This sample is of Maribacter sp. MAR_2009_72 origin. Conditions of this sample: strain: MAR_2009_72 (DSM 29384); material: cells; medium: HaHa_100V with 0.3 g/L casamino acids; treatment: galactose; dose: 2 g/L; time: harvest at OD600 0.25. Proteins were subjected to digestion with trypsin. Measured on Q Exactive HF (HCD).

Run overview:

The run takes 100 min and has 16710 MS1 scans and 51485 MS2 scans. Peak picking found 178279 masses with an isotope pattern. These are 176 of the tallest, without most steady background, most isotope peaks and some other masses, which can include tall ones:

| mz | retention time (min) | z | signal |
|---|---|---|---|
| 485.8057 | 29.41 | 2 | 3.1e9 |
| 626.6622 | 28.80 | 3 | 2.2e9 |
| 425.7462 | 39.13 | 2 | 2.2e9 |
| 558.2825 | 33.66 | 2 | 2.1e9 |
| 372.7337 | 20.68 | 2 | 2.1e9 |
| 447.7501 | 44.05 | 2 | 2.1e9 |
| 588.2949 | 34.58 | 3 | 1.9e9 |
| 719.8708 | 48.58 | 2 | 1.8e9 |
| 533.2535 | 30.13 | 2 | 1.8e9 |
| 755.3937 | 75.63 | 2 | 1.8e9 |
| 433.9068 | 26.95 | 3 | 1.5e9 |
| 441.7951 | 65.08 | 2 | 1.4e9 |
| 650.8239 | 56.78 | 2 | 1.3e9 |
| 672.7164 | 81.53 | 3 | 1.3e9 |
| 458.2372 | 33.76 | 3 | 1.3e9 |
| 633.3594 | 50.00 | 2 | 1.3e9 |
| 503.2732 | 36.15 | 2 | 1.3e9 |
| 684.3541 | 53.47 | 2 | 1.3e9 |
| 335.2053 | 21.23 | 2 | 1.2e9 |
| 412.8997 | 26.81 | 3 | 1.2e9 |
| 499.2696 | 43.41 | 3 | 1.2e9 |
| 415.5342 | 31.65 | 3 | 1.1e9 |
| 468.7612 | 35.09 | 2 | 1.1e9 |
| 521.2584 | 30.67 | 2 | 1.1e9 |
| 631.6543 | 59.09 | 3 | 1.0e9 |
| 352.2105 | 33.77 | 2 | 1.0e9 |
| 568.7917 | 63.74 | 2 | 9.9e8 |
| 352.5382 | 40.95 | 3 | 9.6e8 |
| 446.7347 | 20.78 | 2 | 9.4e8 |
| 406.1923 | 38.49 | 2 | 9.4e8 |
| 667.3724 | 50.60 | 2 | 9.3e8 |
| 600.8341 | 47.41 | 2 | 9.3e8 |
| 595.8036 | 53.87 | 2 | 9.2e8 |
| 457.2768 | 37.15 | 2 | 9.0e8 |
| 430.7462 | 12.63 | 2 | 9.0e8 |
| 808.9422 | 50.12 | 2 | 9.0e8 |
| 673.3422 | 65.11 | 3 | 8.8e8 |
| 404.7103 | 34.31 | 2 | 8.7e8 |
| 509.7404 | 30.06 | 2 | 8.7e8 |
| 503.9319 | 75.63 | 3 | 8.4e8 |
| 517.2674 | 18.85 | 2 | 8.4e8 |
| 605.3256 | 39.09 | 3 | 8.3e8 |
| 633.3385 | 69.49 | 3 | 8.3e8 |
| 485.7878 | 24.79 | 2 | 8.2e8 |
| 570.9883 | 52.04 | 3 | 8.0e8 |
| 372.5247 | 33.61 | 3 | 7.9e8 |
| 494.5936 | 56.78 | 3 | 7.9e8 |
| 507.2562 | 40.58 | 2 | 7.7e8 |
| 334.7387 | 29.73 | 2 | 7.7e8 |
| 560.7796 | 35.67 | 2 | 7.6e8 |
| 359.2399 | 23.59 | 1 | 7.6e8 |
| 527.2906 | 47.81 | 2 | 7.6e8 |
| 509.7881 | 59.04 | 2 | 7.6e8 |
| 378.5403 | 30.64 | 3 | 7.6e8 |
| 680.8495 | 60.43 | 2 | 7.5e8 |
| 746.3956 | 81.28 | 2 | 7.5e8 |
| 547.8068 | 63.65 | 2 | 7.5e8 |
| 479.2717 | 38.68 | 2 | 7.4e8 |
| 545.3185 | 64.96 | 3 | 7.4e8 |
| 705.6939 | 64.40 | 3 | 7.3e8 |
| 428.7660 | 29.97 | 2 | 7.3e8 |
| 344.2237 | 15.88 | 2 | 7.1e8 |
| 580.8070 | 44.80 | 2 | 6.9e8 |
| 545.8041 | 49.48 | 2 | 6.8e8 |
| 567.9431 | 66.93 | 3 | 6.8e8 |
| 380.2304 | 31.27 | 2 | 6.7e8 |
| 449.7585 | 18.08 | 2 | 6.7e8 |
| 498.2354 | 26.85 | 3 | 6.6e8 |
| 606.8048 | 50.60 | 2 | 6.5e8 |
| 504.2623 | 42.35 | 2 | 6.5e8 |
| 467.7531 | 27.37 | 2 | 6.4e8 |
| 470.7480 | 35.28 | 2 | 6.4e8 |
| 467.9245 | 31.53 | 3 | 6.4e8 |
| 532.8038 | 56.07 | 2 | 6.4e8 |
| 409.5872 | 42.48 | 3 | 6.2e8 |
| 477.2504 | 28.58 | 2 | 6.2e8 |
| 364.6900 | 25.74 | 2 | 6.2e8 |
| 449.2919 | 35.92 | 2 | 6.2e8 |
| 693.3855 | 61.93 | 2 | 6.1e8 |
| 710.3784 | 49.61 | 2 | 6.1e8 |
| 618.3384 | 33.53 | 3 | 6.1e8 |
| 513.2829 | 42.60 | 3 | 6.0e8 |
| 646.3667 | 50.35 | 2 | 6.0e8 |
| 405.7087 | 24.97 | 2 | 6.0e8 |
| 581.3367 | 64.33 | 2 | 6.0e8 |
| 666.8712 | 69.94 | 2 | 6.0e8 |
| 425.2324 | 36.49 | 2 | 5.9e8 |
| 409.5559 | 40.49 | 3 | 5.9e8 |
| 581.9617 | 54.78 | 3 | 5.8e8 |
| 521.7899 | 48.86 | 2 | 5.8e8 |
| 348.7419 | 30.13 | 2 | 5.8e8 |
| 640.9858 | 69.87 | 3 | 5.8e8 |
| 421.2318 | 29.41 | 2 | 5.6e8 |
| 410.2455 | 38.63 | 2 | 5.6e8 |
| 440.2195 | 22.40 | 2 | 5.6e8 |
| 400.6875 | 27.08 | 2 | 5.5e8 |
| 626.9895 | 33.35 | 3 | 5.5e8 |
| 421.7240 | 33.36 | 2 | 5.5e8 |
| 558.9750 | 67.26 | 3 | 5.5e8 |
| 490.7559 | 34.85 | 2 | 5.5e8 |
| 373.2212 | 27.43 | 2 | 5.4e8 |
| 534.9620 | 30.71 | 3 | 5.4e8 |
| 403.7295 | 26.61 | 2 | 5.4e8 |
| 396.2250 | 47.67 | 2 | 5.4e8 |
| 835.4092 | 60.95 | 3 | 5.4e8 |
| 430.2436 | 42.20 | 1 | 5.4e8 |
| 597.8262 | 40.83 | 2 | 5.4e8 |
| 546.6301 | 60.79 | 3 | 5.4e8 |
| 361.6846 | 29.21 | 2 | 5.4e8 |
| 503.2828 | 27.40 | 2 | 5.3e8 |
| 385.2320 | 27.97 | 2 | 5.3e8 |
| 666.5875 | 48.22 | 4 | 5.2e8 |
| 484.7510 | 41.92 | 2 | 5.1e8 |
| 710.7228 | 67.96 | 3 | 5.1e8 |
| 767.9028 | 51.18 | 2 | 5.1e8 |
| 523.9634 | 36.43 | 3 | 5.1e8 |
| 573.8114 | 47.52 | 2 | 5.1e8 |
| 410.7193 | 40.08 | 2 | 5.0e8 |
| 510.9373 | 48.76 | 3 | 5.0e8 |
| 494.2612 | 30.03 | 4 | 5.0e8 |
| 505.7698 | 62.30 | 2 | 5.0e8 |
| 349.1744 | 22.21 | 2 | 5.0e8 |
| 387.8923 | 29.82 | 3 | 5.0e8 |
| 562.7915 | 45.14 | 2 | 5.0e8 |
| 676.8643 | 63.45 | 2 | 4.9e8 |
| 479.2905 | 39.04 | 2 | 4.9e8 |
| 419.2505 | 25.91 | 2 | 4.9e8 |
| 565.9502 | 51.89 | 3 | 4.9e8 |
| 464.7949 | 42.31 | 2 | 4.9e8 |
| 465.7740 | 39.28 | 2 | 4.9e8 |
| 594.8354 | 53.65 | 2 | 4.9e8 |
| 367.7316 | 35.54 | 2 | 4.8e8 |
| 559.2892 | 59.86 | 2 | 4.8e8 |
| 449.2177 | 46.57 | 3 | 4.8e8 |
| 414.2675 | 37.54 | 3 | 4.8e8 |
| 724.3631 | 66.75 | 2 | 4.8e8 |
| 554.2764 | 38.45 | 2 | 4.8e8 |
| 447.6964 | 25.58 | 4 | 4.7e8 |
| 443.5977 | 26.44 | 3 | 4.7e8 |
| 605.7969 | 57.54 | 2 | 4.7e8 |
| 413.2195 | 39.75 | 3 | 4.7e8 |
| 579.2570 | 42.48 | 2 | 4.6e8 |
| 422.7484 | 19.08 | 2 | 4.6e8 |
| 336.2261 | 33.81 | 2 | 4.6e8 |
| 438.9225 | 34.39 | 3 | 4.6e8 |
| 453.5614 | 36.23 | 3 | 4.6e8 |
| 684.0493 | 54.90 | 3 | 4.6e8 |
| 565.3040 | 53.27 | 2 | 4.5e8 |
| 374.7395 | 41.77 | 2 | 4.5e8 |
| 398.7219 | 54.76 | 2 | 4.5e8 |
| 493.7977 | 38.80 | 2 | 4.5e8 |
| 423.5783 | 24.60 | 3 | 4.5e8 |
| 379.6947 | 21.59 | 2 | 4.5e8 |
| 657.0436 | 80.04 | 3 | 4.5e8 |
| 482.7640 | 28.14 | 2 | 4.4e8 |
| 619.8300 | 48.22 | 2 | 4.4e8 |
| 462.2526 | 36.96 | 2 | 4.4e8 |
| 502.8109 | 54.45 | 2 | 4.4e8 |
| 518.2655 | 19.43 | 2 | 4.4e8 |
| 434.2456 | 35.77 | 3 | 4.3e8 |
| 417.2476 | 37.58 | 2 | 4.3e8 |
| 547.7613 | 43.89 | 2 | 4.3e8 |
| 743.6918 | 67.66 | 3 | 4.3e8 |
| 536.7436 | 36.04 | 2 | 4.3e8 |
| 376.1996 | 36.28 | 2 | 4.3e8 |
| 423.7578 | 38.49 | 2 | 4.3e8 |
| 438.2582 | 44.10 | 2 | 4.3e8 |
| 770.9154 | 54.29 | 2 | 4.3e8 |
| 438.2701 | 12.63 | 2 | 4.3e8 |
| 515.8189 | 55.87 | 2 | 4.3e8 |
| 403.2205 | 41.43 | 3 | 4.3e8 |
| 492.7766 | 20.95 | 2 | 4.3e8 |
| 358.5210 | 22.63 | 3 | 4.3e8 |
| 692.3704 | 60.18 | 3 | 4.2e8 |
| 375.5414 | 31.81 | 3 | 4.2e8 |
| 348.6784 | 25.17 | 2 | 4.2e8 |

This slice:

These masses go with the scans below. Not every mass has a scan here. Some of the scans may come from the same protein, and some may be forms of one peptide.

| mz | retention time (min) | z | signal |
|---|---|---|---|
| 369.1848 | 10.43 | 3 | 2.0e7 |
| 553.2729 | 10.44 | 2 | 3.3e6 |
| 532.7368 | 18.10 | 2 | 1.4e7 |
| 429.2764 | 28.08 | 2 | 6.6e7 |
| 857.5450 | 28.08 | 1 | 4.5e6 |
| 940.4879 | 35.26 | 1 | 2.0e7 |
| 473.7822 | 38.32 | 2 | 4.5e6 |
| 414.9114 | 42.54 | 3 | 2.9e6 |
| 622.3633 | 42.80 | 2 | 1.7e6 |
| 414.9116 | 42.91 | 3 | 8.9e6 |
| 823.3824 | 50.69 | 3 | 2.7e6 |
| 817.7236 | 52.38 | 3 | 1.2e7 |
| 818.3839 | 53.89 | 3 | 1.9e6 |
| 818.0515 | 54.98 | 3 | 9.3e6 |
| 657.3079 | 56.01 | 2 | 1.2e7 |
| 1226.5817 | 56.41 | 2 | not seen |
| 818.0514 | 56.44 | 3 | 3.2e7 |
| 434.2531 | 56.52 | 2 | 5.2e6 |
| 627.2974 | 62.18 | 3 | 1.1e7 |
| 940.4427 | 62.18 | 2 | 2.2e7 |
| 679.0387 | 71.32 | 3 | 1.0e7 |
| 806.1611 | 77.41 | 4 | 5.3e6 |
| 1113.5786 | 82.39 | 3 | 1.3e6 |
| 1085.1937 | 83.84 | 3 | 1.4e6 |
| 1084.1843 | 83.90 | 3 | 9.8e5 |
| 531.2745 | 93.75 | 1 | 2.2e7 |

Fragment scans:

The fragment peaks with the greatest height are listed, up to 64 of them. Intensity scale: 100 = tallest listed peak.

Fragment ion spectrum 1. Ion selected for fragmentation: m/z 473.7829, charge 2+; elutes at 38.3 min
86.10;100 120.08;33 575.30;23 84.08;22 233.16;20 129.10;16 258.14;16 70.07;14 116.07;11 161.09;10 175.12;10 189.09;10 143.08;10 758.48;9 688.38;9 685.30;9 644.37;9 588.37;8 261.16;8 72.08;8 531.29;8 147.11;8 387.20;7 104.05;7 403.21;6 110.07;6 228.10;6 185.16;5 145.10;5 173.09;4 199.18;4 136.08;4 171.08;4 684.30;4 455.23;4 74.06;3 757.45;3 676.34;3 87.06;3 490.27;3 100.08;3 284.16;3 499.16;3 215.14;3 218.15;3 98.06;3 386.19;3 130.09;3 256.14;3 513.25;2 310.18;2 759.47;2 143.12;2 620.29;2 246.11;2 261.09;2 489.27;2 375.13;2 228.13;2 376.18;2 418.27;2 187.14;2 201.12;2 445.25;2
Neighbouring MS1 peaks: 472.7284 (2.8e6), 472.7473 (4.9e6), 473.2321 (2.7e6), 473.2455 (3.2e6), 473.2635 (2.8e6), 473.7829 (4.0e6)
ID: STGLGLSIAK
Probability correct: 98%
Fragment annotation:
m/z 147.11: y1
m/z 218.15: y2
m/z 418.27: y4
m/z 588.37: y6
m/z 758.48: y8
m/z 189.09: b2
m/z 246.11: b3
m/z 129.10: y1-H2O
m/z 130.09: y1-NH3
m/z 201.12: y2-NH3
m/z 171.08: b2-H2O
m/z 228.10: b3-H2O
m/z 161.09: a2
m/z 228.13: int(GLG)
m/z 258.14: int(GLS)
m/z 74.06: imm. T
m/z 84.08: imm. K-NH3
m/z 86.10: imm. L/I

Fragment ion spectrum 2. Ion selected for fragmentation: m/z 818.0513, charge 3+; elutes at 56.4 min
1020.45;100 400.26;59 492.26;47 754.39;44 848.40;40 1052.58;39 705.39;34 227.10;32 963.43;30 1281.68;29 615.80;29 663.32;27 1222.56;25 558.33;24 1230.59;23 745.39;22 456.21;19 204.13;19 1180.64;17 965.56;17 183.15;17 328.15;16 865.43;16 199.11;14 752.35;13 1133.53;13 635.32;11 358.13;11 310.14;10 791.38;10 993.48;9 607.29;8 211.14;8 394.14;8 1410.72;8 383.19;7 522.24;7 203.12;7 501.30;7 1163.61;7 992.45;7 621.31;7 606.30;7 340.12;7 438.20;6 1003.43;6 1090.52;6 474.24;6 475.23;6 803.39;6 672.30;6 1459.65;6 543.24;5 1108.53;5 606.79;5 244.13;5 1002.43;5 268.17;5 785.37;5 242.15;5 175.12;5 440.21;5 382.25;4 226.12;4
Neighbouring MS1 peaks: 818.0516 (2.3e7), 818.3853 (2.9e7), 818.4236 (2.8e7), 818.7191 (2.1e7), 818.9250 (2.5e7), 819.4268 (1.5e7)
ID: VMKDFMIQGGDPLGN(deam)GQGNPGYR
Probability correct: 99%
Fragment annotation:
m/z 175.12: y1
m/z 492.26: y4
m/z 606.30: y5
m/z 663.32: y6
m/z 791.38: y7
m/z 848.40: y8
m/z 963.43: y9
m/z 1020.45: y10
m/z 1133.53: y11
m/z 1230.59: y12
m/z 615.80: y12++
m/z 1459.65: y15
m/z 474.24: b4
m/z 621.31: b5
m/z 752.35: b6
m/z 865.43: b7
m/z 993.48: b8
m/z 1222.56: b11
m/z 475.23: y4-NH3
m/z 203.12: a2
m/z 183.15: int(PL-CO)
m/z 211.14: int(PL)
m/z 242.15: int(IQ)
m/z 244.13: int(KD)
m/z 268.17: int(PLG)
m/z 358.13: int(QGGD)
m/z 383.19: int(GDPL)
m/z 394.14: int(DFM)
m/z 440.21: int(PLGN(deam)G)
m/z 522.24: int(MKDF)

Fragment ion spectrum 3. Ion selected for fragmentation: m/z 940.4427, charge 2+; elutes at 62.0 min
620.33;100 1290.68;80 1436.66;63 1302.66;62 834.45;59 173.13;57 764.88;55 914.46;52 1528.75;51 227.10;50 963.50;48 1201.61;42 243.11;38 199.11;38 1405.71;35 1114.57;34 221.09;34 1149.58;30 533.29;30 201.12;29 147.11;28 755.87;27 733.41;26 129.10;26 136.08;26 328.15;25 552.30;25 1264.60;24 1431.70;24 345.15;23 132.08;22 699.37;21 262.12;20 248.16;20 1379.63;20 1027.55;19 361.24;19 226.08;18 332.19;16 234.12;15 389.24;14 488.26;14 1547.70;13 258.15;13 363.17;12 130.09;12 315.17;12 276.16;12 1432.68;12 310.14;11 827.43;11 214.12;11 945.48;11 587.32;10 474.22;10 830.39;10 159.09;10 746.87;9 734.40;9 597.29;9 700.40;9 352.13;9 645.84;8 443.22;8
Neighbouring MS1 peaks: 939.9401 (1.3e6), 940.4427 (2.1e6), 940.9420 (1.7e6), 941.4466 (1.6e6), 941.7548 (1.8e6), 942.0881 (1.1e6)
ID: SLNQGDDWETISGDLTK selected as M+1
Probability correct: 99%
Fragment annotation:
m/z 147.11: y1
m/z 248.16: y2
m/z 361.24: y3
m/z 533.29: y5
m/z 620.33: y6
m/z 733.41: y7
m/z 834.45: y8
m/z 963.50: y9
m/z 1149.58: y10
m/z 1264.60: y11
m/z 1379.63: y12
m/z 1436.66: y13
m/z 201.12: b2
m/z 315.17: b3
m/z 443.22: b4
m/z 129.10: y1-H2O
m/z 130.09: y1-NH3
m/z 945.48: y9-H2O
m/z 1547.70: y14-NH3
m/z 173.13: a2
m/z 258.15: int(ISG)
m/z 159.09: imm. W

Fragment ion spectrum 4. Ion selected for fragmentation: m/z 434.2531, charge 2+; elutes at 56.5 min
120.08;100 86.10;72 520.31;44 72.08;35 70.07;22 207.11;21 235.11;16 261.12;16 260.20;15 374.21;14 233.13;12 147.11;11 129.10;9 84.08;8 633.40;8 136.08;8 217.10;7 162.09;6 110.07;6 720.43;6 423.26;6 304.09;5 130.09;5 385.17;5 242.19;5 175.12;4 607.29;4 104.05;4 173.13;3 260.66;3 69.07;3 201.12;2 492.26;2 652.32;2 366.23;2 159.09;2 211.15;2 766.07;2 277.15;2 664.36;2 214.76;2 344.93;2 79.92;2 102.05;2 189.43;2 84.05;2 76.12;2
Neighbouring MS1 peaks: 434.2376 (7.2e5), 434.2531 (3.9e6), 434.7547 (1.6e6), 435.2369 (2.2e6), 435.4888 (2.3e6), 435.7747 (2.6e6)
ID: FSIPYLK
Probability correct: 99%
Fragment annotation:
m/z 147.11: y1
m/z 260.20: y2
m/z 423.26: y3
m/z 520.31: y4
m/z 260.66: y4++
m/z 633.40: y5
m/z 720.43: y6
m/z 235.11: b2
m/z 129.10: y1-H2O
m/z 130.09: y1-NH3
m/z 242.19: y2-H2O
m/z 217.10: b2-H2O
m/z 207.11: a2
m/z 173.13: int(SI-CO)
m/z 201.12: int(SI)
m/z 211.15: int(IP)
m/z 233.13: int(PY-CO)
m/z 261.12: int(PY)
m/z 277.15: int(YL)
m/z 374.21: int(IPY)
m/z 70.07: imm. P
m/z 84.08: imm. K-NH3
m/z 86.10: imm. L/I
m/z 120.08: imm. F
m/z 136.08: imm. Y

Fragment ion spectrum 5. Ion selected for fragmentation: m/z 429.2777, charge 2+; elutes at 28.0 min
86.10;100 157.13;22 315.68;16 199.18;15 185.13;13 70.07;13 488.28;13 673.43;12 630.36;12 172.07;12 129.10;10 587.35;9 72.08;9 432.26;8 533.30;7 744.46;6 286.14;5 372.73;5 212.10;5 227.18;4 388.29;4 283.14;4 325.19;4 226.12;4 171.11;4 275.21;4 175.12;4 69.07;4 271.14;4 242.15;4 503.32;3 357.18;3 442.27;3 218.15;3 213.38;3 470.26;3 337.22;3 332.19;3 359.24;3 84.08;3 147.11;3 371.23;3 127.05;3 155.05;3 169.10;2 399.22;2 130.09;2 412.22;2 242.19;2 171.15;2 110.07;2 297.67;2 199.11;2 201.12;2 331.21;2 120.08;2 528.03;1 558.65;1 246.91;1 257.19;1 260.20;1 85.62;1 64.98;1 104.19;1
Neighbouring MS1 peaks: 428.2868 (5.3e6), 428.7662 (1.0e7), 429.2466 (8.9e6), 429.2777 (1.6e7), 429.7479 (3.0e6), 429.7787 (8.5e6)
ID: IAGLDIKK
Probability correct: 99%
Fragment annotation:
m/z 147.11: y1
m/z 275.21: y2
m/z 388.29: y3
m/z 503.32: y4
m/z 673.43: y6
m/z 337.22: y6++
m/z 744.46: y7
m/z 372.73: y7++
m/z 185.13: b2
m/z 242.15: b3
m/z 470.26: b5
m/z 129.10: y1-H2O
m/z 130.09: y1-NH3
m/z 257.19: y2-H2O
m/z 157.13: a2
m/z 442.27: a5
m/z 171.11: int(GL)
m/z 242.19: int(IK)
m/z 286.14: int(GLD)
m/z 357.18: int(AGLD)
m/z 399.22: int(GLDI)
m/z 84.08: imm. K-NH3
m/z 86.10: imm. L/I

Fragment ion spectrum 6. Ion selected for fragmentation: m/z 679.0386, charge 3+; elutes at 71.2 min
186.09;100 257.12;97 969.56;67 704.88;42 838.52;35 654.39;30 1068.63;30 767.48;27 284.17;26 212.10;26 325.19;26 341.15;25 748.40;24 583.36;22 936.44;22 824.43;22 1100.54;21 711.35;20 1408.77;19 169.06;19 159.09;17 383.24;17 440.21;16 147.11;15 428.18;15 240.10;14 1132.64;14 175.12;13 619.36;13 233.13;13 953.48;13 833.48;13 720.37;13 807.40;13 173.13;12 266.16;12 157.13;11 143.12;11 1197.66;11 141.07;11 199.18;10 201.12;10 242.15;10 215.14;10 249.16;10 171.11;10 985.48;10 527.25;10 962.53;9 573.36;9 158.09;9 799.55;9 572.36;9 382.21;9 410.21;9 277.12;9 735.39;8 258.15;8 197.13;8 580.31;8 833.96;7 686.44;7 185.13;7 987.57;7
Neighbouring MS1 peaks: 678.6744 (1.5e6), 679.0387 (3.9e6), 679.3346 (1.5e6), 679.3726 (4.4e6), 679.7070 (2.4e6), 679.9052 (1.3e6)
ID: ANALGLSPNEVMALASIVHK
Probability correct: 99%
Fragment annotation:
m/z 147.11: y1
m/z 284.17: y2
m/z 383.24: y3
m/z 583.36: y5
m/z 654.39: y6
m/z 767.48: y7
m/z 838.52: y8
m/z 969.56: y9
m/z 1068.63: y10
m/z 1197.66: y11
m/z 1408.77: y13
m/z 704.88: y13++
m/z 748.40: y14++
m/z 186.09: b2
m/z 257.12: b3
m/z 266.16: y2-H2O
m/z 169.06: b2-NH3
m/z 240.10: b3-NH3
m/z 410.21: b5-NH3
m/z 158.09: a2
m/z 143.12: int(LG-CO)
m/z 157.13: int(AL-CO)
m/z 171.11: int(LG)
m/z 173.13: int(LS-CO)
m/z 185.13: int(AL)
m/z 201.12: int(LS)
m/z 212.10: int(PN)
m/z 242.15: int(ALG)
m/z 258.15: int(GLS)
m/z 341.15: int(PNE)
m/z 428.18: int(SPNE)
m/z 440.21: int(PNEV)

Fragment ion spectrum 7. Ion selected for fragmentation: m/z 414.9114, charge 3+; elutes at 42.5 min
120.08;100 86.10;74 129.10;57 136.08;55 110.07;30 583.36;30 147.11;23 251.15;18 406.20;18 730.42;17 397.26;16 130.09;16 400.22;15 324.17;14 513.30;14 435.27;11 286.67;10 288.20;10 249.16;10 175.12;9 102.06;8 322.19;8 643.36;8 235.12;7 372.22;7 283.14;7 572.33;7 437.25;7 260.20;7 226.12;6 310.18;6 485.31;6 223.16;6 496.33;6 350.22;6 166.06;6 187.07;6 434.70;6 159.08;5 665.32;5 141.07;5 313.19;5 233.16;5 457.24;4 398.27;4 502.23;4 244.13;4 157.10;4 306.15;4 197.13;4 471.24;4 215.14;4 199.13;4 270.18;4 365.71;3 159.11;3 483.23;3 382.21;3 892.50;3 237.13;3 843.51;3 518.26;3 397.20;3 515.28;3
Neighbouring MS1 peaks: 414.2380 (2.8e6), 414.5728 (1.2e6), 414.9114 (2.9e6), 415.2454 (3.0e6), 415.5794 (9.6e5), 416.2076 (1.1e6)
ID: DKGVLFSVHLK
Probability correct: 99%
Fragment annotation:
m/z 147.11: y1
m/z 260.20: y2
m/z 397.26: y3
m/z 199.13: y3++
m/z 496.33: y4
m/z 583.36: y5
m/z 730.42: y6
m/z 365.71: y6++
m/z 843.51: y7
m/z 244.13: b2
m/z 400.22: b4
m/z 513.30: b5
m/z 129.10: y1-H2O
m/z 130.09: y1-NH3
m/z 226.12: b2-H2O
m/z 283.14: b3-H2O
m/z 382.21: b4-H2O
m/z 372.22: a4
m/z 485.31: a5
m/z 157.10: int(GV)
m/z 223.16: int(HL-CO)
m/z 237.13: int(VH)
m/z 251.15: int(HL)
m/z 270.18: int(GVL)
m/z 306.15: int(SVH-H2O)
m/z 324.17: int(SVH)
m/z 350.22: int(VHL)
m/z 471.24: int(FSVH)
m/z 86.10: imm. L/I
m/z 110.07: imm. H
m/z 120.08: imm. F

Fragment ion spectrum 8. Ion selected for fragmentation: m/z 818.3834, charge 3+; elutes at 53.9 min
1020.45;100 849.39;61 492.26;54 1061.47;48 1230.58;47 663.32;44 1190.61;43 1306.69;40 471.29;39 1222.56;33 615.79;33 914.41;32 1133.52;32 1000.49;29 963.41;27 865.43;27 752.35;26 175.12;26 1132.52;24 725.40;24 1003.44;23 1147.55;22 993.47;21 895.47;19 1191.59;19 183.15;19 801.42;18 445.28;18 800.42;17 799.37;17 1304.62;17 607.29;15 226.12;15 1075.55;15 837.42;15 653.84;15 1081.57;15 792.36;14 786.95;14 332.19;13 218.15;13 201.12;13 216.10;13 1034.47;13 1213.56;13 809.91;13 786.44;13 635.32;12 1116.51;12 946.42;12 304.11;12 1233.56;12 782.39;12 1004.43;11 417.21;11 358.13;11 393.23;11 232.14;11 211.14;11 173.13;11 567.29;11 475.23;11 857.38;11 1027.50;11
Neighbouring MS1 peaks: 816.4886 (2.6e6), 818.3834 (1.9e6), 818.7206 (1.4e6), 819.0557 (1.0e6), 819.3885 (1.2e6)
ID: VMKDFMIQGGDPLGNGQ(deam)GNPGYR selected as M+1
Probability correct: 70%
Next best: VMKDFMIQGGDPLGNGQGN(deam)PGYR selected as M+1 - 15%
Fragment annotation for the leading candidate:
m/z 175.12: y1
m/z 492.26: y4
m/z 663.32: y6
m/z 792.36: y7
m/z 849.39: y8
m/z 963.41: y9
m/z 1020.45: y10
m/z 1133.52: y11
m/z 1230.58: y12
m/z 615.79: y12++
m/z 752.35: b6
m/z 865.43: b7
m/z 993.47: b8
m/z 1222.56: b11
m/z 475.23: y4-NH3
m/z 1003.44: y10-NH3
m/z 1116.51: y11-NH3
m/z 1213.56: y12-NH3
m/z 607.29: y12-NH3++
m/z 183.15: int(PL-CO)
m/z 211.14: int(PL)
m/z 358.13: int(QGGD)

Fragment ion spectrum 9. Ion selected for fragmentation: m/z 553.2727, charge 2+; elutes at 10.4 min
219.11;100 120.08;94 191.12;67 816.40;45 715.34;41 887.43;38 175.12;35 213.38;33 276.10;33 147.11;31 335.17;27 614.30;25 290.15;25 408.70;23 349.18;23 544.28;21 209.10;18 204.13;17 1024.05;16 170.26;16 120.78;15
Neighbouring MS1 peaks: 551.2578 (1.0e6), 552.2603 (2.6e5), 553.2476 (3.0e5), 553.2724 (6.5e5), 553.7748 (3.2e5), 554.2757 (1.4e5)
ID: FAATTSNTHR
Probability correct: 99%
From: Phosphoesterase RecJ domain-containing protein (SAMN05192545_2030, A0ABY0UJG1, Maribacter dokdonensis)
Fragment annotation:
m/z 175.12: y1
m/z 614.30: y5
m/z 715.34: y6
m/z 816.40: y7
m/z 408.70: y7++
m/z 887.43: y8
m/z 219.11: b2
m/z 290.15: b3
m/z 349.18: y6-H2O++
m/z 191.12: a2
m/z 120.08: imm. F

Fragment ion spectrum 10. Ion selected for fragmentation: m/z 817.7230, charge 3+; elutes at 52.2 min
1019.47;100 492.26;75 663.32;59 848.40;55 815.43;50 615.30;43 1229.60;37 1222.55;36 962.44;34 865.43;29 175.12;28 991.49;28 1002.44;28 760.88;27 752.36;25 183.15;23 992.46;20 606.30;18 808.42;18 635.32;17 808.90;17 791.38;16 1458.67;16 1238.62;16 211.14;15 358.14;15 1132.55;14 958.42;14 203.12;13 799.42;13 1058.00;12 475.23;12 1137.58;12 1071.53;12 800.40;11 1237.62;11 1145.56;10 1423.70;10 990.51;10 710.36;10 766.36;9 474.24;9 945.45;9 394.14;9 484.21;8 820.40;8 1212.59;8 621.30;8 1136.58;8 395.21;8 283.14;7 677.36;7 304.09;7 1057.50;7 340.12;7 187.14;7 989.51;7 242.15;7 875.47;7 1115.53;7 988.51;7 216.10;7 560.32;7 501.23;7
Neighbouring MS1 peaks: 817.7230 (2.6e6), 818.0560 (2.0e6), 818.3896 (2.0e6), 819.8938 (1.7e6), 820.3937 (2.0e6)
Compared with scan 2, the neutral mass is about 0.98 Da lighter. The peaks in common include scan 2's b7, b11, y1, y4, y5, y6, y7 and y8. Shifted by that mass, divided by the ion's charge: that scan's y9 to 962.44, y10 to 1019.47, y11 to 1132.55, y12 to 1229.60, y12++ to 615.30.
ID: VMKDFMIQGGDPLGNGQGNPGYR
Probability correct: 99%
Fragment annotation:
m/z 175.12: y1
m/z 395.21: y3
m/z 492.26: y4
m/z 606.30: y5
m/z 663.32: y6
m/z 791.38: y7
m/z 848.40: y8
m/z 962.44: y9
m/z 1019.47: y10
m/z 1132.55: y11
m/z 1229.60: y12
m/z 615.30: y12++
m/z 1458.67: y15
m/z 474.24: b4
m/z 621.30: b5
m/z 752.36: b6
m/z 865.43: b7
m/z 1222.55: b11
m/z 1057.50: b21++
m/z 475.23: y4-NH3
m/z 1002.44: y10-NH3
m/z 1115.53: y11-NH3
m/z 1212.59: y12-NH3
m/z 203.12: a2
m/z 183.15: int(PL-CO)
m/z 211.14: int(PL)
m/z 242.15: int(IQ)
m/z 358.14: int(QGGD)
m/z 394.14: int(DFM)
m/z 1058.00: b21++ M+1

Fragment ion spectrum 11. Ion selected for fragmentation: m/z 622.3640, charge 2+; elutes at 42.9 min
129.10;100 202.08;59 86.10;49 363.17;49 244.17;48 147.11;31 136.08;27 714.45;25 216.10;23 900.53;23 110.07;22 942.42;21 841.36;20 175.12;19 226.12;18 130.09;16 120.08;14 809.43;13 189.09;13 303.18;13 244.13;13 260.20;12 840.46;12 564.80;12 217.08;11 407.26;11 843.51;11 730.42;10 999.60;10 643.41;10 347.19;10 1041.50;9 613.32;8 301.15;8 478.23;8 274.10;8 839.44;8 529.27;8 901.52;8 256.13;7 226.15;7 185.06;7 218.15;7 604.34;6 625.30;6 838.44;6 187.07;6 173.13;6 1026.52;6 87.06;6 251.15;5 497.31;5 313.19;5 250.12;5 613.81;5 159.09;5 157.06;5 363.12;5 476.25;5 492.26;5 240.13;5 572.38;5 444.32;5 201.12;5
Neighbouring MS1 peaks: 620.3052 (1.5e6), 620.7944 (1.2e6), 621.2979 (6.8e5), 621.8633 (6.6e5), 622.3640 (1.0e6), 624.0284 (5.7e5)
ID: DKGVLFSVHLK selected as M+1
Probability correct: 99%
Fragment annotation:
m/z 147.11: y1
m/z 260.20: y2
m/z 730.42: y6
m/z 843.51: y7
m/z 999.60: y9
m/z 244.13: b2
m/z 301.15: b3
m/z 129.10: y1-H2O
m/z 130.09: y1-NH3
m/z 226.12: b2-H2O
m/z 86.10: imm. L/I
m/z 110.07: imm. H
m/z 120.08: imm. F

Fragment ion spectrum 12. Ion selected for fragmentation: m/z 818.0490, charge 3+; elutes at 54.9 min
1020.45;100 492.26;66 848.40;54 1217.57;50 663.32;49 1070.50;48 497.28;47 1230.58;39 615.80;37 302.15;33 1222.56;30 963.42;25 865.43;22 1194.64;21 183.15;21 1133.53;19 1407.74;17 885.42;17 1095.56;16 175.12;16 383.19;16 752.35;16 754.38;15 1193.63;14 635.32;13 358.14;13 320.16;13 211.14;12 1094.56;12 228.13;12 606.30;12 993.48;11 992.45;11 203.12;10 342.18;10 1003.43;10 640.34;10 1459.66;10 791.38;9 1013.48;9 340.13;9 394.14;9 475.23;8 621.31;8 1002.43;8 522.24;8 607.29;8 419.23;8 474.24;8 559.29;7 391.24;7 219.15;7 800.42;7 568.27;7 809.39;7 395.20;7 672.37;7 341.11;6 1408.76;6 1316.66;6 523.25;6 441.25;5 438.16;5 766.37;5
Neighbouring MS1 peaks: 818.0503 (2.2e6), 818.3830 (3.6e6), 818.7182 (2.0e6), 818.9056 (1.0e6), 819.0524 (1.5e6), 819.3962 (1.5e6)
Same precursor as scan 2, but 2 min earlier. Recurring here: that scan's y7, y8, y9, y10, y11, y12, y12++ and y15.
ID: VMKDFMIQGGDPLGN(deam)GQGNPGYR
Probability correct: 99%
Fragment annotation:
m/z 175.12: y1
m/z 395.20: y3
m/z 492.26: y4
m/z 606.30: y5
m/z 663.32: y6
m/z 791.38: y7
m/z 848.40: y8
m/z 963.42: y9
m/z 1020.45: y10
m/z 1133.53: y11
m/z 1230.58: y12
m/z 615.80: y12++
m/z 1459.66: y15
m/z 474.24: b4
m/z 621.31: b5
m/z 752.35: b6
m/z 865.43: b7
m/z 993.48: b8
m/z 1222.56: b11
m/z 475.23: y4-NH3
m/z 1003.43: y10-NH3
m/z 607.29: y12-NH3++
m/z 302.15: b5-H2O++
m/z 203.12: a2
m/z 183.15: int(PL-CO)
m/z 211.14: int(PL)
m/z 358.14: int(QGGD)
m/z 383.19: int(GDPL)
m/z 394.14: int(DFM)
m/z 522.24: int(MKDF)
m/z 568.27: int(PLGN(deam)GQ)

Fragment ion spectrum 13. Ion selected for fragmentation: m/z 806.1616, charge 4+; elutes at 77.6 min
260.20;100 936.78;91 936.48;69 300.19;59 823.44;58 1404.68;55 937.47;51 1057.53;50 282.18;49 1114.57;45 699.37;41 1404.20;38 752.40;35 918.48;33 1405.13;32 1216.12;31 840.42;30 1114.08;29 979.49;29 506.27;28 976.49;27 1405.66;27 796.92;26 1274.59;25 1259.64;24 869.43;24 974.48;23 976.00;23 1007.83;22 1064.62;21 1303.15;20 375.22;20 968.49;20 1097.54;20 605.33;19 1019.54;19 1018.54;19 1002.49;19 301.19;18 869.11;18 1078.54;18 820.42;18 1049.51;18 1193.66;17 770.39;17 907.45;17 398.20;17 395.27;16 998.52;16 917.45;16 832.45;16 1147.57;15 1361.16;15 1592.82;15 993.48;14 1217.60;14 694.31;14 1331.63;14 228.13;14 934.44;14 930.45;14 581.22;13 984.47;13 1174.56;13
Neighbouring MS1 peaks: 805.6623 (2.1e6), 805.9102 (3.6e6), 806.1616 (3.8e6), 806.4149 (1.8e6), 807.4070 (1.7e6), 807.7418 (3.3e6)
ID: VVTLSDSSGFIYDKDGLNDEKLAFVMDLK selected as M+2
Probability correct: 99%
Fragment annotation:
m/z 260.20: y2
m/z 375.22: y3
m/z 506.27: y4
m/z 605.33: y5
m/z 752.40: y6
m/z 823.44: y7
m/z 1064.62: y9
m/z 1193.66: y10
m/z 1592.82: y14
m/z 796.92: y14++
m/z 918.48: y16++
m/z 976.00: y17++
m/z 1057.53: y18++
m/z 1114.08: y19++
m/z 1216.12: y21++
m/z 1259.64: y22++
m/z 1303.15: y23++
m/z 869.11: y23+++
m/z 907.45: y24+++
m/z 1404.20: y25++
m/z 1007.83: y27+++
m/z 300.19: b3
m/z 993.48: b10
m/z 282.18: b3-H2O
m/z 395.27: b4-H2O
m/z 228.13: int(LN)

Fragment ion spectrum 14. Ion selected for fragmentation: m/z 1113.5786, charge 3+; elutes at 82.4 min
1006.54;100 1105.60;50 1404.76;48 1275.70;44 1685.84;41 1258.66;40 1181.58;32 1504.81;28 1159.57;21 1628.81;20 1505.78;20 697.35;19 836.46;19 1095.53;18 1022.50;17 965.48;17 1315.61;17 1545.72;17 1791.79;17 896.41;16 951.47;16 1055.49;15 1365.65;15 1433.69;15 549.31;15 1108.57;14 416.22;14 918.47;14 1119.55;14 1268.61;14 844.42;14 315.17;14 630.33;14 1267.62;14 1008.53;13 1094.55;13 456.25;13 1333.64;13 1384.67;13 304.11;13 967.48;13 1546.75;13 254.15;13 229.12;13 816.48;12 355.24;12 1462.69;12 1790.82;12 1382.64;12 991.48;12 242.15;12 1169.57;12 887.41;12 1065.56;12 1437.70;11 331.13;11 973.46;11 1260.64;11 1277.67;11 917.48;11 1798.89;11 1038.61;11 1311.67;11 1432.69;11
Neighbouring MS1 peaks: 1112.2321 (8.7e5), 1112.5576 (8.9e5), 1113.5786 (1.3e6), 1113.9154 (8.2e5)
ID: DRIQLYQNQVFVTDNVEGIVPEFLTMLR selected as M+1
Probability correct: 85%
Fragment annotation:
m/z 1006.54: y8
m/z 1105.60: y9
m/z 1275.70: y11
m/z 1404.76: y12
m/z 917.48: b7
m/z 1159.57: b9
m/z 1258.66: b10
m/z 1504.81: b12
m/z 967.48: b16++
m/z 1108.57: b19-NH3++
m/z 355.24: int(IQL)

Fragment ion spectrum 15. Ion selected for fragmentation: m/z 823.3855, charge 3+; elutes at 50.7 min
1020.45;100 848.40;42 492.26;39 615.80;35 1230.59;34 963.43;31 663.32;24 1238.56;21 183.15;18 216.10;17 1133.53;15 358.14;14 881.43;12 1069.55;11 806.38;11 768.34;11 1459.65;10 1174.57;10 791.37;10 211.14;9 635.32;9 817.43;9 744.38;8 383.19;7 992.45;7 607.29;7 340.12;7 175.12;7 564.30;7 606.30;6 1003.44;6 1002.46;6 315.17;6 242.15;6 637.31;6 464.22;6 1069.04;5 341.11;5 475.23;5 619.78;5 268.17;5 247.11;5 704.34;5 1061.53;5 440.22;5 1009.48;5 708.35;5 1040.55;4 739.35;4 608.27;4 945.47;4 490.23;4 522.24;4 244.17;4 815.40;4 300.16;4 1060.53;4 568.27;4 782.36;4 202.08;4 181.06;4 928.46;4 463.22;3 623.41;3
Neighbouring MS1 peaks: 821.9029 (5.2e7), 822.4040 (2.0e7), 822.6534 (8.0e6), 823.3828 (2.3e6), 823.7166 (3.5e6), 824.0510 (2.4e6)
Relative to scan 2, this peptide measures about 16.00 Da heavier. Shared peaks include that scan's y7, y8, y9, y10, y11, y12, y12++ and y15. Shifted by that mass: that scan's b4 to 490.23, b5 to 637.31, b6 to 768.34, b7 to 881.43, b8 to 1009.48.
ID: VM(ox)KDFMIQGGDPLGN(deam)GQGNPGYR
Probability correct: 99%
Fragment annotation:
m/z 175.12: y1
m/z 492.26: y4
m/z 606.30: y5
m/z 663.32: y6
m/z 791.37: y7
m/z 848.40: y8
m/z 963.43: y9
m/z 1020.45: y10
m/z 1133.53: y11
m/z 1230.59: y12
m/z 615.80: y12++
m/z 1459.65: y15
m/z 247.11: b2
m/z 490.23: b4
m/z 637.31: b5
m/z 768.34: b6
m/z 881.43: b7
m/z 1009.48: b8
m/z 1238.56: b11
m/z 619.78: b11++
m/z 475.23: y4-NH3
m/z 704.34: b6-CH4SO
m/z 817.43: b7-CH4SO
m/z 183.15: int(PL-CO)
m/z 211.14: int(PL)
m/z 242.15: int(IQ)
m/z 268.17: int(PLG)
m/z 358.14: int(QGGD)
m/z 383.19: int(GDPL)
m/z 440.22: int(PLGN(deam)G)
m/z 522.24: int(KDFM)
m/z 568.27: int(PLGN(deam)GQ)

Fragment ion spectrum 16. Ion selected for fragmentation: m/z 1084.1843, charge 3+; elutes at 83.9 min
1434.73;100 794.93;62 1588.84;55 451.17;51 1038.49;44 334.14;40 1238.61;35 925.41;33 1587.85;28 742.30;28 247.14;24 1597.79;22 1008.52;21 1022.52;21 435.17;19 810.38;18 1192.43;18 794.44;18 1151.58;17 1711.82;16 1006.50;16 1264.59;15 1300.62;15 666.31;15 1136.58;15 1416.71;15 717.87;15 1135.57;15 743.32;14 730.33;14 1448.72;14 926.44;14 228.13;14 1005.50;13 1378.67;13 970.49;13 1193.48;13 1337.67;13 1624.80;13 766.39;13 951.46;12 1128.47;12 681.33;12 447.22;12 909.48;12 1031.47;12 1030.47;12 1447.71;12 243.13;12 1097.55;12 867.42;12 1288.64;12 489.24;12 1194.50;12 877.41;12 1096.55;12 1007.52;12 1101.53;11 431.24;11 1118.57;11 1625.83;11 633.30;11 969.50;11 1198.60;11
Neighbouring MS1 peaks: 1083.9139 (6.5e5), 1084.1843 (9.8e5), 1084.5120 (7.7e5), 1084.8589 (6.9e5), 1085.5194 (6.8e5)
ID: FGEIWNFFEQQLNYPVSILDESYFHK
Probability correct: 99%
Fragment annotation:
m/z 431.24: y3
m/z 681.33: y5
m/z 810.38: y6
m/z 925.41: y7
m/z 1038.49: y8
m/z 1151.58: y9
m/z 1238.61: y10
m/z 1337.67: y11
m/z 1434.73: y12
m/z 717.87: y12++
m/z 1597.79: y13
m/z 1711.82: y14
m/z 334.14: b3
m/z 447.22: b4
m/z 633.30: b5
m/z 1416.71: y12-H2O
m/z 1096.55: y18-H2O++
m/z 1300.62: y21-H2O++

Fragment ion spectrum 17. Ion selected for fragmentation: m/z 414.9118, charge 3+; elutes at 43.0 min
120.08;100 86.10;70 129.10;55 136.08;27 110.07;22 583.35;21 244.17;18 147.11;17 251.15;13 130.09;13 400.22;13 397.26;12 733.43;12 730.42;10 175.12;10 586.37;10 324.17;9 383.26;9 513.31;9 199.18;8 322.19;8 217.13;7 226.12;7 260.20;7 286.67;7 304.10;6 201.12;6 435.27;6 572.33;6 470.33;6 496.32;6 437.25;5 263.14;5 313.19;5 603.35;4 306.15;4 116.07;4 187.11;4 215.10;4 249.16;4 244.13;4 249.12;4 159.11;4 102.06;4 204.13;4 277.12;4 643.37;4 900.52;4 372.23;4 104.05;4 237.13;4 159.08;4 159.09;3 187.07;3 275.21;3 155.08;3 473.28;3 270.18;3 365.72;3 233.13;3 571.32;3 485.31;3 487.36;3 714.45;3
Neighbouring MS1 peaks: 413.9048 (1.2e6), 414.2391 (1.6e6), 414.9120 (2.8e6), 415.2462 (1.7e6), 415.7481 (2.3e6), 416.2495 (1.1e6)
Same precursor as scan 7. The peaks in common include scan 7's b5, y1, y2, y3, y4, y5, y6 and y6++.
ID: DKGVLFSVHLK
Probability correct: 99%
Fragment annotation:
m/z 147.11: y1
m/z 260.20: y2
m/z 397.26: y3
m/z 496.32: y4
m/z 583.35: y5
m/z 730.42: y6
m/z 365.72: y6++
m/z 244.13: b2
m/z 400.22: b4
m/z 513.31: b5
m/z 129.10: y1-H2O
m/z 130.09: y1-NH3
m/z 226.12: b2-H2O
m/z 372.23: a4
m/z 485.31: a5
m/z 159.11: int(SV-CO)
m/z 187.11: int(SV)
m/z 237.13: int(VH)
m/z 251.15: int(HL)
m/z 270.18: int(GVL)
m/z 306.15: int(SVH-H2O)
m/z 324.17: int(SVH)
m/z 437.25: int(SVHL)
m/z 86.10: imm. L/I
m/z 110.07: imm. H
m/z 120.08: imm. F

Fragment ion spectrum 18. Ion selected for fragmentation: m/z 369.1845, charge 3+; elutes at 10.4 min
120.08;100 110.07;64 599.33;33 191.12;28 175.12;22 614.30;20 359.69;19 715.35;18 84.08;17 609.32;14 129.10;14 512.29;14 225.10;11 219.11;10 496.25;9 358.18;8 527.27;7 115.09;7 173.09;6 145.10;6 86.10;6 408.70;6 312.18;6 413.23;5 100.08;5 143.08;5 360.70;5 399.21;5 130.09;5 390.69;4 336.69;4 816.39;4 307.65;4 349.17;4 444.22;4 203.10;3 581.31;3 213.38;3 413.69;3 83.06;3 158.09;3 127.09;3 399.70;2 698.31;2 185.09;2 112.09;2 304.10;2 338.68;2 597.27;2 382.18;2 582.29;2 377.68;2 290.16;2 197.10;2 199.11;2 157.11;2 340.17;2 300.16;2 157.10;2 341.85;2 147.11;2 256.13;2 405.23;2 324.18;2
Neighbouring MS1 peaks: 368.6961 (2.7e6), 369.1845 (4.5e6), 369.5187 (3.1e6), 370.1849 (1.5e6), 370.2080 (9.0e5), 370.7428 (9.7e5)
The same neutral mass as scan 9, in a different charge state and at about the same time. Recurring here: scan 9's b2, y1, y5, y6, y7 and y7++.
ID: FAATTSNTHR
Probability correct: 99%
From: Phosphoesterase RecJ domain-containing protein (SAMN05192545_2030, A0ABY0UJG1, Maribacter dokdonensis)
Fragment annotation:
m/z 175.12: y1
m/z 312.18: y2
m/z 413.23: y3
m/z 527.27: y4
m/z 614.30: y5
m/z 307.65: y5++
m/z 715.35: y6
m/z 358.18: y6++
m/z 816.39: y7
m/z 408.70: y7++
m/z 444.22: y8++
m/z 219.11: b2
m/z 157.11: y1-H2O
m/z 158.09: y1-NH3
m/z 597.27: y5-NH3
m/z 698.31: y6-NH3
m/z 349.17: y6-H2O++
m/z 399.70: y7-H2O++
m/z 191.12: a2
m/z 115.09: int(AA-CO)
m/z 143.08: int(AA)
m/z 145.10: int(AT-CO)
m/z 173.09: int(AT)
m/z 185.09: int(TT-H2O)
m/z 203.10: int(TT)
m/z 110.07: imm. H
m/z 112.09: imm. R-NH3
m/z 120.08: imm. F

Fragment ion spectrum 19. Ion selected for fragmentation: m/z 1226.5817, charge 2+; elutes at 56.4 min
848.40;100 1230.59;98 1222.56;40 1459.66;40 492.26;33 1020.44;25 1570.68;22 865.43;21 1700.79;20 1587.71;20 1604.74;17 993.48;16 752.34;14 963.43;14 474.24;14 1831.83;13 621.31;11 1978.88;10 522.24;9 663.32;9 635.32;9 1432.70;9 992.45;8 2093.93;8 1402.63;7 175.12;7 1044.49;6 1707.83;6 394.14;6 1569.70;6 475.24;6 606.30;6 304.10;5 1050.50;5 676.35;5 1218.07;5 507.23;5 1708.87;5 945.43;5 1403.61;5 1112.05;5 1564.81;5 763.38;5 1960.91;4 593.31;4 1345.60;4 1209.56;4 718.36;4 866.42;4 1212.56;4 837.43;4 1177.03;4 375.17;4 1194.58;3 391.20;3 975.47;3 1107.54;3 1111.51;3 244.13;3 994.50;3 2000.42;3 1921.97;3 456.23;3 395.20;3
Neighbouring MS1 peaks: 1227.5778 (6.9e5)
The same neutral mass as scan 2, in a different charge state and at about the same time. Shared peaks include scan 2's y4, y5, y6, y8, y9, y10, y12 and y15.
ID: VMKDFMIQGGDPLGN(deam)GQGNPGYR
Probability correct: 99%
Fragment annotation:
m/z 175.12: y1
m/z 395.20: y3
m/z 492.26: y4
m/z 606.30: y5
m/z 663.32: y6
m/z 848.40: y8
m/z 963.43: y9
m/z 1020.44: y10
m/z 1230.59: y12
m/z 1345.60: y13
m/z 1402.63: y14
m/z 1459.66: y15
m/z 1587.71: y16
m/z 1700.79: y17
m/z 1831.83: y18
m/z 1978.88: y19
m/z 2093.93: y20
m/z 1111.51: y21++
m/z 1177.03: y22++
m/z 474.24: b4
m/z 621.31: b5
m/z 752.34: b6
m/z 865.43: b7
m/z 993.48: b8
m/z 1050.50: b9
m/z 1107.54: b10
m/z 1222.56: b11
m/z 1432.70: b13
m/z 1604.74: b15
m/z 1960.91: b19
m/z 475.24: y4-NH3
m/z 1569.70: y16-H2O
m/z 1570.68: y16-NH3
m/z 456.23: b4-H2O
m/z 975.47: b8-H2O
m/z 593.31: a5
m/z 837.43: a7
m/z 1218.07: prec-NH3++
m/z 244.13: int(KD)
m/z 375.17: int(MKD)
m/z 391.20: int(KDF)
m/z 394.14: int(DFM)
m/z 507.23: int(DFMI)
m/z 522.24: int(MKDF)

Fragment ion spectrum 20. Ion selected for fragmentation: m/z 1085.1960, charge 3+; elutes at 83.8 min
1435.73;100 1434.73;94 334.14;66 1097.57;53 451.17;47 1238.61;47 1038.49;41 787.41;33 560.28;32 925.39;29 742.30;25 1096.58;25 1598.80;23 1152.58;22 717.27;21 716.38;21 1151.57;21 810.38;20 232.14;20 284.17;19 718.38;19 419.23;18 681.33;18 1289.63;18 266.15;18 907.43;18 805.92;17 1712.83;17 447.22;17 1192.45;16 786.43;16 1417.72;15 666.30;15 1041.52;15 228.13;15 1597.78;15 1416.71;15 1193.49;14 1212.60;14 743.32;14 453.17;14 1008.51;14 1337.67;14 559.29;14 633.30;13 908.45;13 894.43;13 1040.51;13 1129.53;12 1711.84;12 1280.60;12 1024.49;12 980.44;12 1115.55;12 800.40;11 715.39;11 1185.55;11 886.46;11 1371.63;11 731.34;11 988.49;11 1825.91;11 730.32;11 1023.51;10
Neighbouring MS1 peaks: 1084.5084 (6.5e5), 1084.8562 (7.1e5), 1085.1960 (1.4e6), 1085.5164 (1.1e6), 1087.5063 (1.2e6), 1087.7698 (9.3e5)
ID: FGEIWNFFEQQLNYPVSILDESYFHK selected as M+3
Probability correct: 65%
Next best: FGEIWNFFEQQLN(deam)YPVSILDESYFHK selected as M+2 - 25%
Either deamidation, or the instrument picked a heavier isotope.
Fragment annotation for the leading candidate:
m/z 284.17: y2
m/z 681.33: y5
m/z 810.38: y6
m/z 925.39: y7
m/z 1038.49: y8
m/z 1151.57: y9
m/z 1238.61: y10
m/z 1337.67: y11
m/z 1434.73: y12
m/z 1597.78: y13
m/z 1711.84: y14
m/z 334.14: b3
m/z 447.22: b4
m/z 633.30: b5
m/z 1416.71: y12-H2O
m/z 1417.72: y12-NH3
m/z 730.32: b6-NH3
m/z 419.23: a4
m/z 1152.58: y9 M+1
m/z 1435.73: y12 M+1
m/z 1712.83: y14 M+1

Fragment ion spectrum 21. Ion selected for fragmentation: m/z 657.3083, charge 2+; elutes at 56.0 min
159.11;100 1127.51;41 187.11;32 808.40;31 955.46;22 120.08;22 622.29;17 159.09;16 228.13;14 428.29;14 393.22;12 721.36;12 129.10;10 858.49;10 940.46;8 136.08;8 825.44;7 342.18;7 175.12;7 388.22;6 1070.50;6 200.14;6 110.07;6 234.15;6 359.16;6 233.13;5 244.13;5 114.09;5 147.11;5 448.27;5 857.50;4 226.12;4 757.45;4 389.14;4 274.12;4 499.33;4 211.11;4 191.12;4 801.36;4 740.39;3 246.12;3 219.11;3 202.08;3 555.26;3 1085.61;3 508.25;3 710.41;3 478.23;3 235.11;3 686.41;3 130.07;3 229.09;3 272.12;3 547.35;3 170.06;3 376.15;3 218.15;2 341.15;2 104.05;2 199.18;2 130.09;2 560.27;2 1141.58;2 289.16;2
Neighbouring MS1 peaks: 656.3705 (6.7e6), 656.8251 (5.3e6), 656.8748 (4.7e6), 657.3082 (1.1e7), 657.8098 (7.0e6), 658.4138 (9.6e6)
ID: SVGDFSVNDFAR
Probability correct: 99%
From: Phosphoesterase RecJ domain-containing protein (SAMN05192545_2030, A0ABY0UJG1, Maribacter dokdonensis)
Fragment annotation:
m/z 175.12: y1
m/z 393.22: y3
m/z 508.25: y4
m/z 622.29: y5
m/z 721.36: y6
m/z 808.40: y7
m/z 955.46: y8
m/z 478.23: y8++
m/z 1070.50: y9
m/z 1127.51: y10
m/z 187.11: b2
m/z 244.13: b3
m/z 359.16: b4
m/z 226.12: b3-H2O
m/z 341.15: b4-H2O
m/z 159.11: a2
m/z 191.12: int(FA-CO)
m/z 219.11: int(FA)
m/z 235.11: int(FS)
m/z 272.12: int(VGD)
m/z 120.08: imm. F

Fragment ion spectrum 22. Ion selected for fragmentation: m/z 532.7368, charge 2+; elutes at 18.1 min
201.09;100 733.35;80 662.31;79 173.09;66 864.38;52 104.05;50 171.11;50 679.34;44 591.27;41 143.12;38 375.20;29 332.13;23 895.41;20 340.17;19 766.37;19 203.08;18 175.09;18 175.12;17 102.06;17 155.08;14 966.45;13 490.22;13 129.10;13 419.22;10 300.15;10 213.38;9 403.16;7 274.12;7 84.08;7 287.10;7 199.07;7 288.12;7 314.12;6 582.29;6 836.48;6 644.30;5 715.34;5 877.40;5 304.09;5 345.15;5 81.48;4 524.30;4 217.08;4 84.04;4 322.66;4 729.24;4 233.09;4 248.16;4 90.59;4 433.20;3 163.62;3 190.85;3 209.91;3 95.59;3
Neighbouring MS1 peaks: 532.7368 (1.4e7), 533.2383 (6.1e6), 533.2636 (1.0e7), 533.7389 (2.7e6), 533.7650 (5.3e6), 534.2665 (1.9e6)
ID: AEMAATDAER
Probability correct: 99%
Fragment annotation:
m/z 175.12: y1
m/z 375.20: y3
m/z 490.22: y4
m/z 591.27: y5
m/z 662.31: y6
m/z 733.35: y7
m/z 864.38: y8
m/z 201.09: b2
m/z 332.13: b3
m/z 403.16: b4
m/z 644.30: y6-H2O
m/z 322.66: y6-H2O++
m/z 715.34: y7-H2O
m/z 314.12: b3-H2O
m/z 173.09: a2
m/z 175.09: int(MA-CO)
m/z 199.07: int(TD-H2O)
m/z 203.08: int(MA)
m/z 217.08: int(TD)
m/z 274.12: int(MAA)
m/z 288.12: int(ATD)
m/z 84.04: imm. E-H2O
m/z 102.06: imm. E
m/z 104.05: imm. M

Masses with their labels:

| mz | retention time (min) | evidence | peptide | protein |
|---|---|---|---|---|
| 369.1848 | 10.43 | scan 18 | FAATTSNTHR | Phosphoesterase RecJ domain-containing protein (A0ABY0UJG1) |
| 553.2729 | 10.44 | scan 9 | FAATTSNTHR | Phosphoesterase RecJ domain-containing protein (A0ABY0UJG1) |
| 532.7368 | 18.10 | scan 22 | AEMAATDAER | - |
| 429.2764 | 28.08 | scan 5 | IAGLDIKK | - |
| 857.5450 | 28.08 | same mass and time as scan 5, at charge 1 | IAGLDIKK | - |
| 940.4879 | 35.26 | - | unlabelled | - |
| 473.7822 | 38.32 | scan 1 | STGLGLSIAK | - |
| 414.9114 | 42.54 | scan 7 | DKGVLFSVHLK | - |
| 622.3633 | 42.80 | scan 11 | DKGVLFSVHLK selected as M+1 | - |
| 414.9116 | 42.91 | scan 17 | DKGVLFSVHLK | - |
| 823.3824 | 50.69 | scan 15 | VM(ox)KDFMIQGGDPLGN(deam)GQGNPGYR | - |
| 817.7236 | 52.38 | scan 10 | VMKDFMIQGGDPLGNGQGNPGYR | - |
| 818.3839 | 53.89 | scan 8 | VMKDFMIQGGDPLGNGQ(deam)GNPGYR selected as M+1 (uncertain) | - |
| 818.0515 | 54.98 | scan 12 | VMKDFMIQGGDPLGN(deam)GQGNPGYR | - |
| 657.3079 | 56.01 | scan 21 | SVGDFSVNDFAR | Phosphoesterase RecJ domain-containing protein (A0ABY0UJG1) |
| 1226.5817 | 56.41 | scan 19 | VMKDFMIQGGDPLGN(deam)GQGNPGYR | - |
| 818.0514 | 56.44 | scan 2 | VMKDFMIQGGDPLGN(deam)GQGNPGYR | - |
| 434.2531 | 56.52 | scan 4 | FSIPYLK | - |
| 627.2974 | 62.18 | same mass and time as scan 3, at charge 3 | SLNQGDDWETISGDLTK selected as M+1 | - |
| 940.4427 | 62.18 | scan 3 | SLNQGDDWETISGDLTK selected as M+1 | - |
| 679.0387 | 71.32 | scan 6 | ANALGLSPNEVMALASIVHK | - |
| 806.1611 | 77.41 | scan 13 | VVTLSDSSGFIYDKDGLNDEKLAFVMDLK selected as M+2 | - |
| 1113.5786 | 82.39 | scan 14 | DRIQLYQNQVFVTDNVEGIVPEFLTMLR selected as M+1 | - |
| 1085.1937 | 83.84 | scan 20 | FGEIWNFFEQQLNYPVSILDESYFHK selected as M+3 (uncertain) | - |
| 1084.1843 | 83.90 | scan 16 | FGEIWNFFEQQLNYPVSILDESYFHK | - |
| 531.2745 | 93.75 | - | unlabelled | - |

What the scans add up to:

- Scans 9, 18 and 21: 2 peptides of Phosphoesterase RecJ domain-containing protein (SAMN05192545_2030, A0ABY0UJG1, Maribacter dokdonensis). These scans cover residues 178-187 and 287-298 of its 338 residues.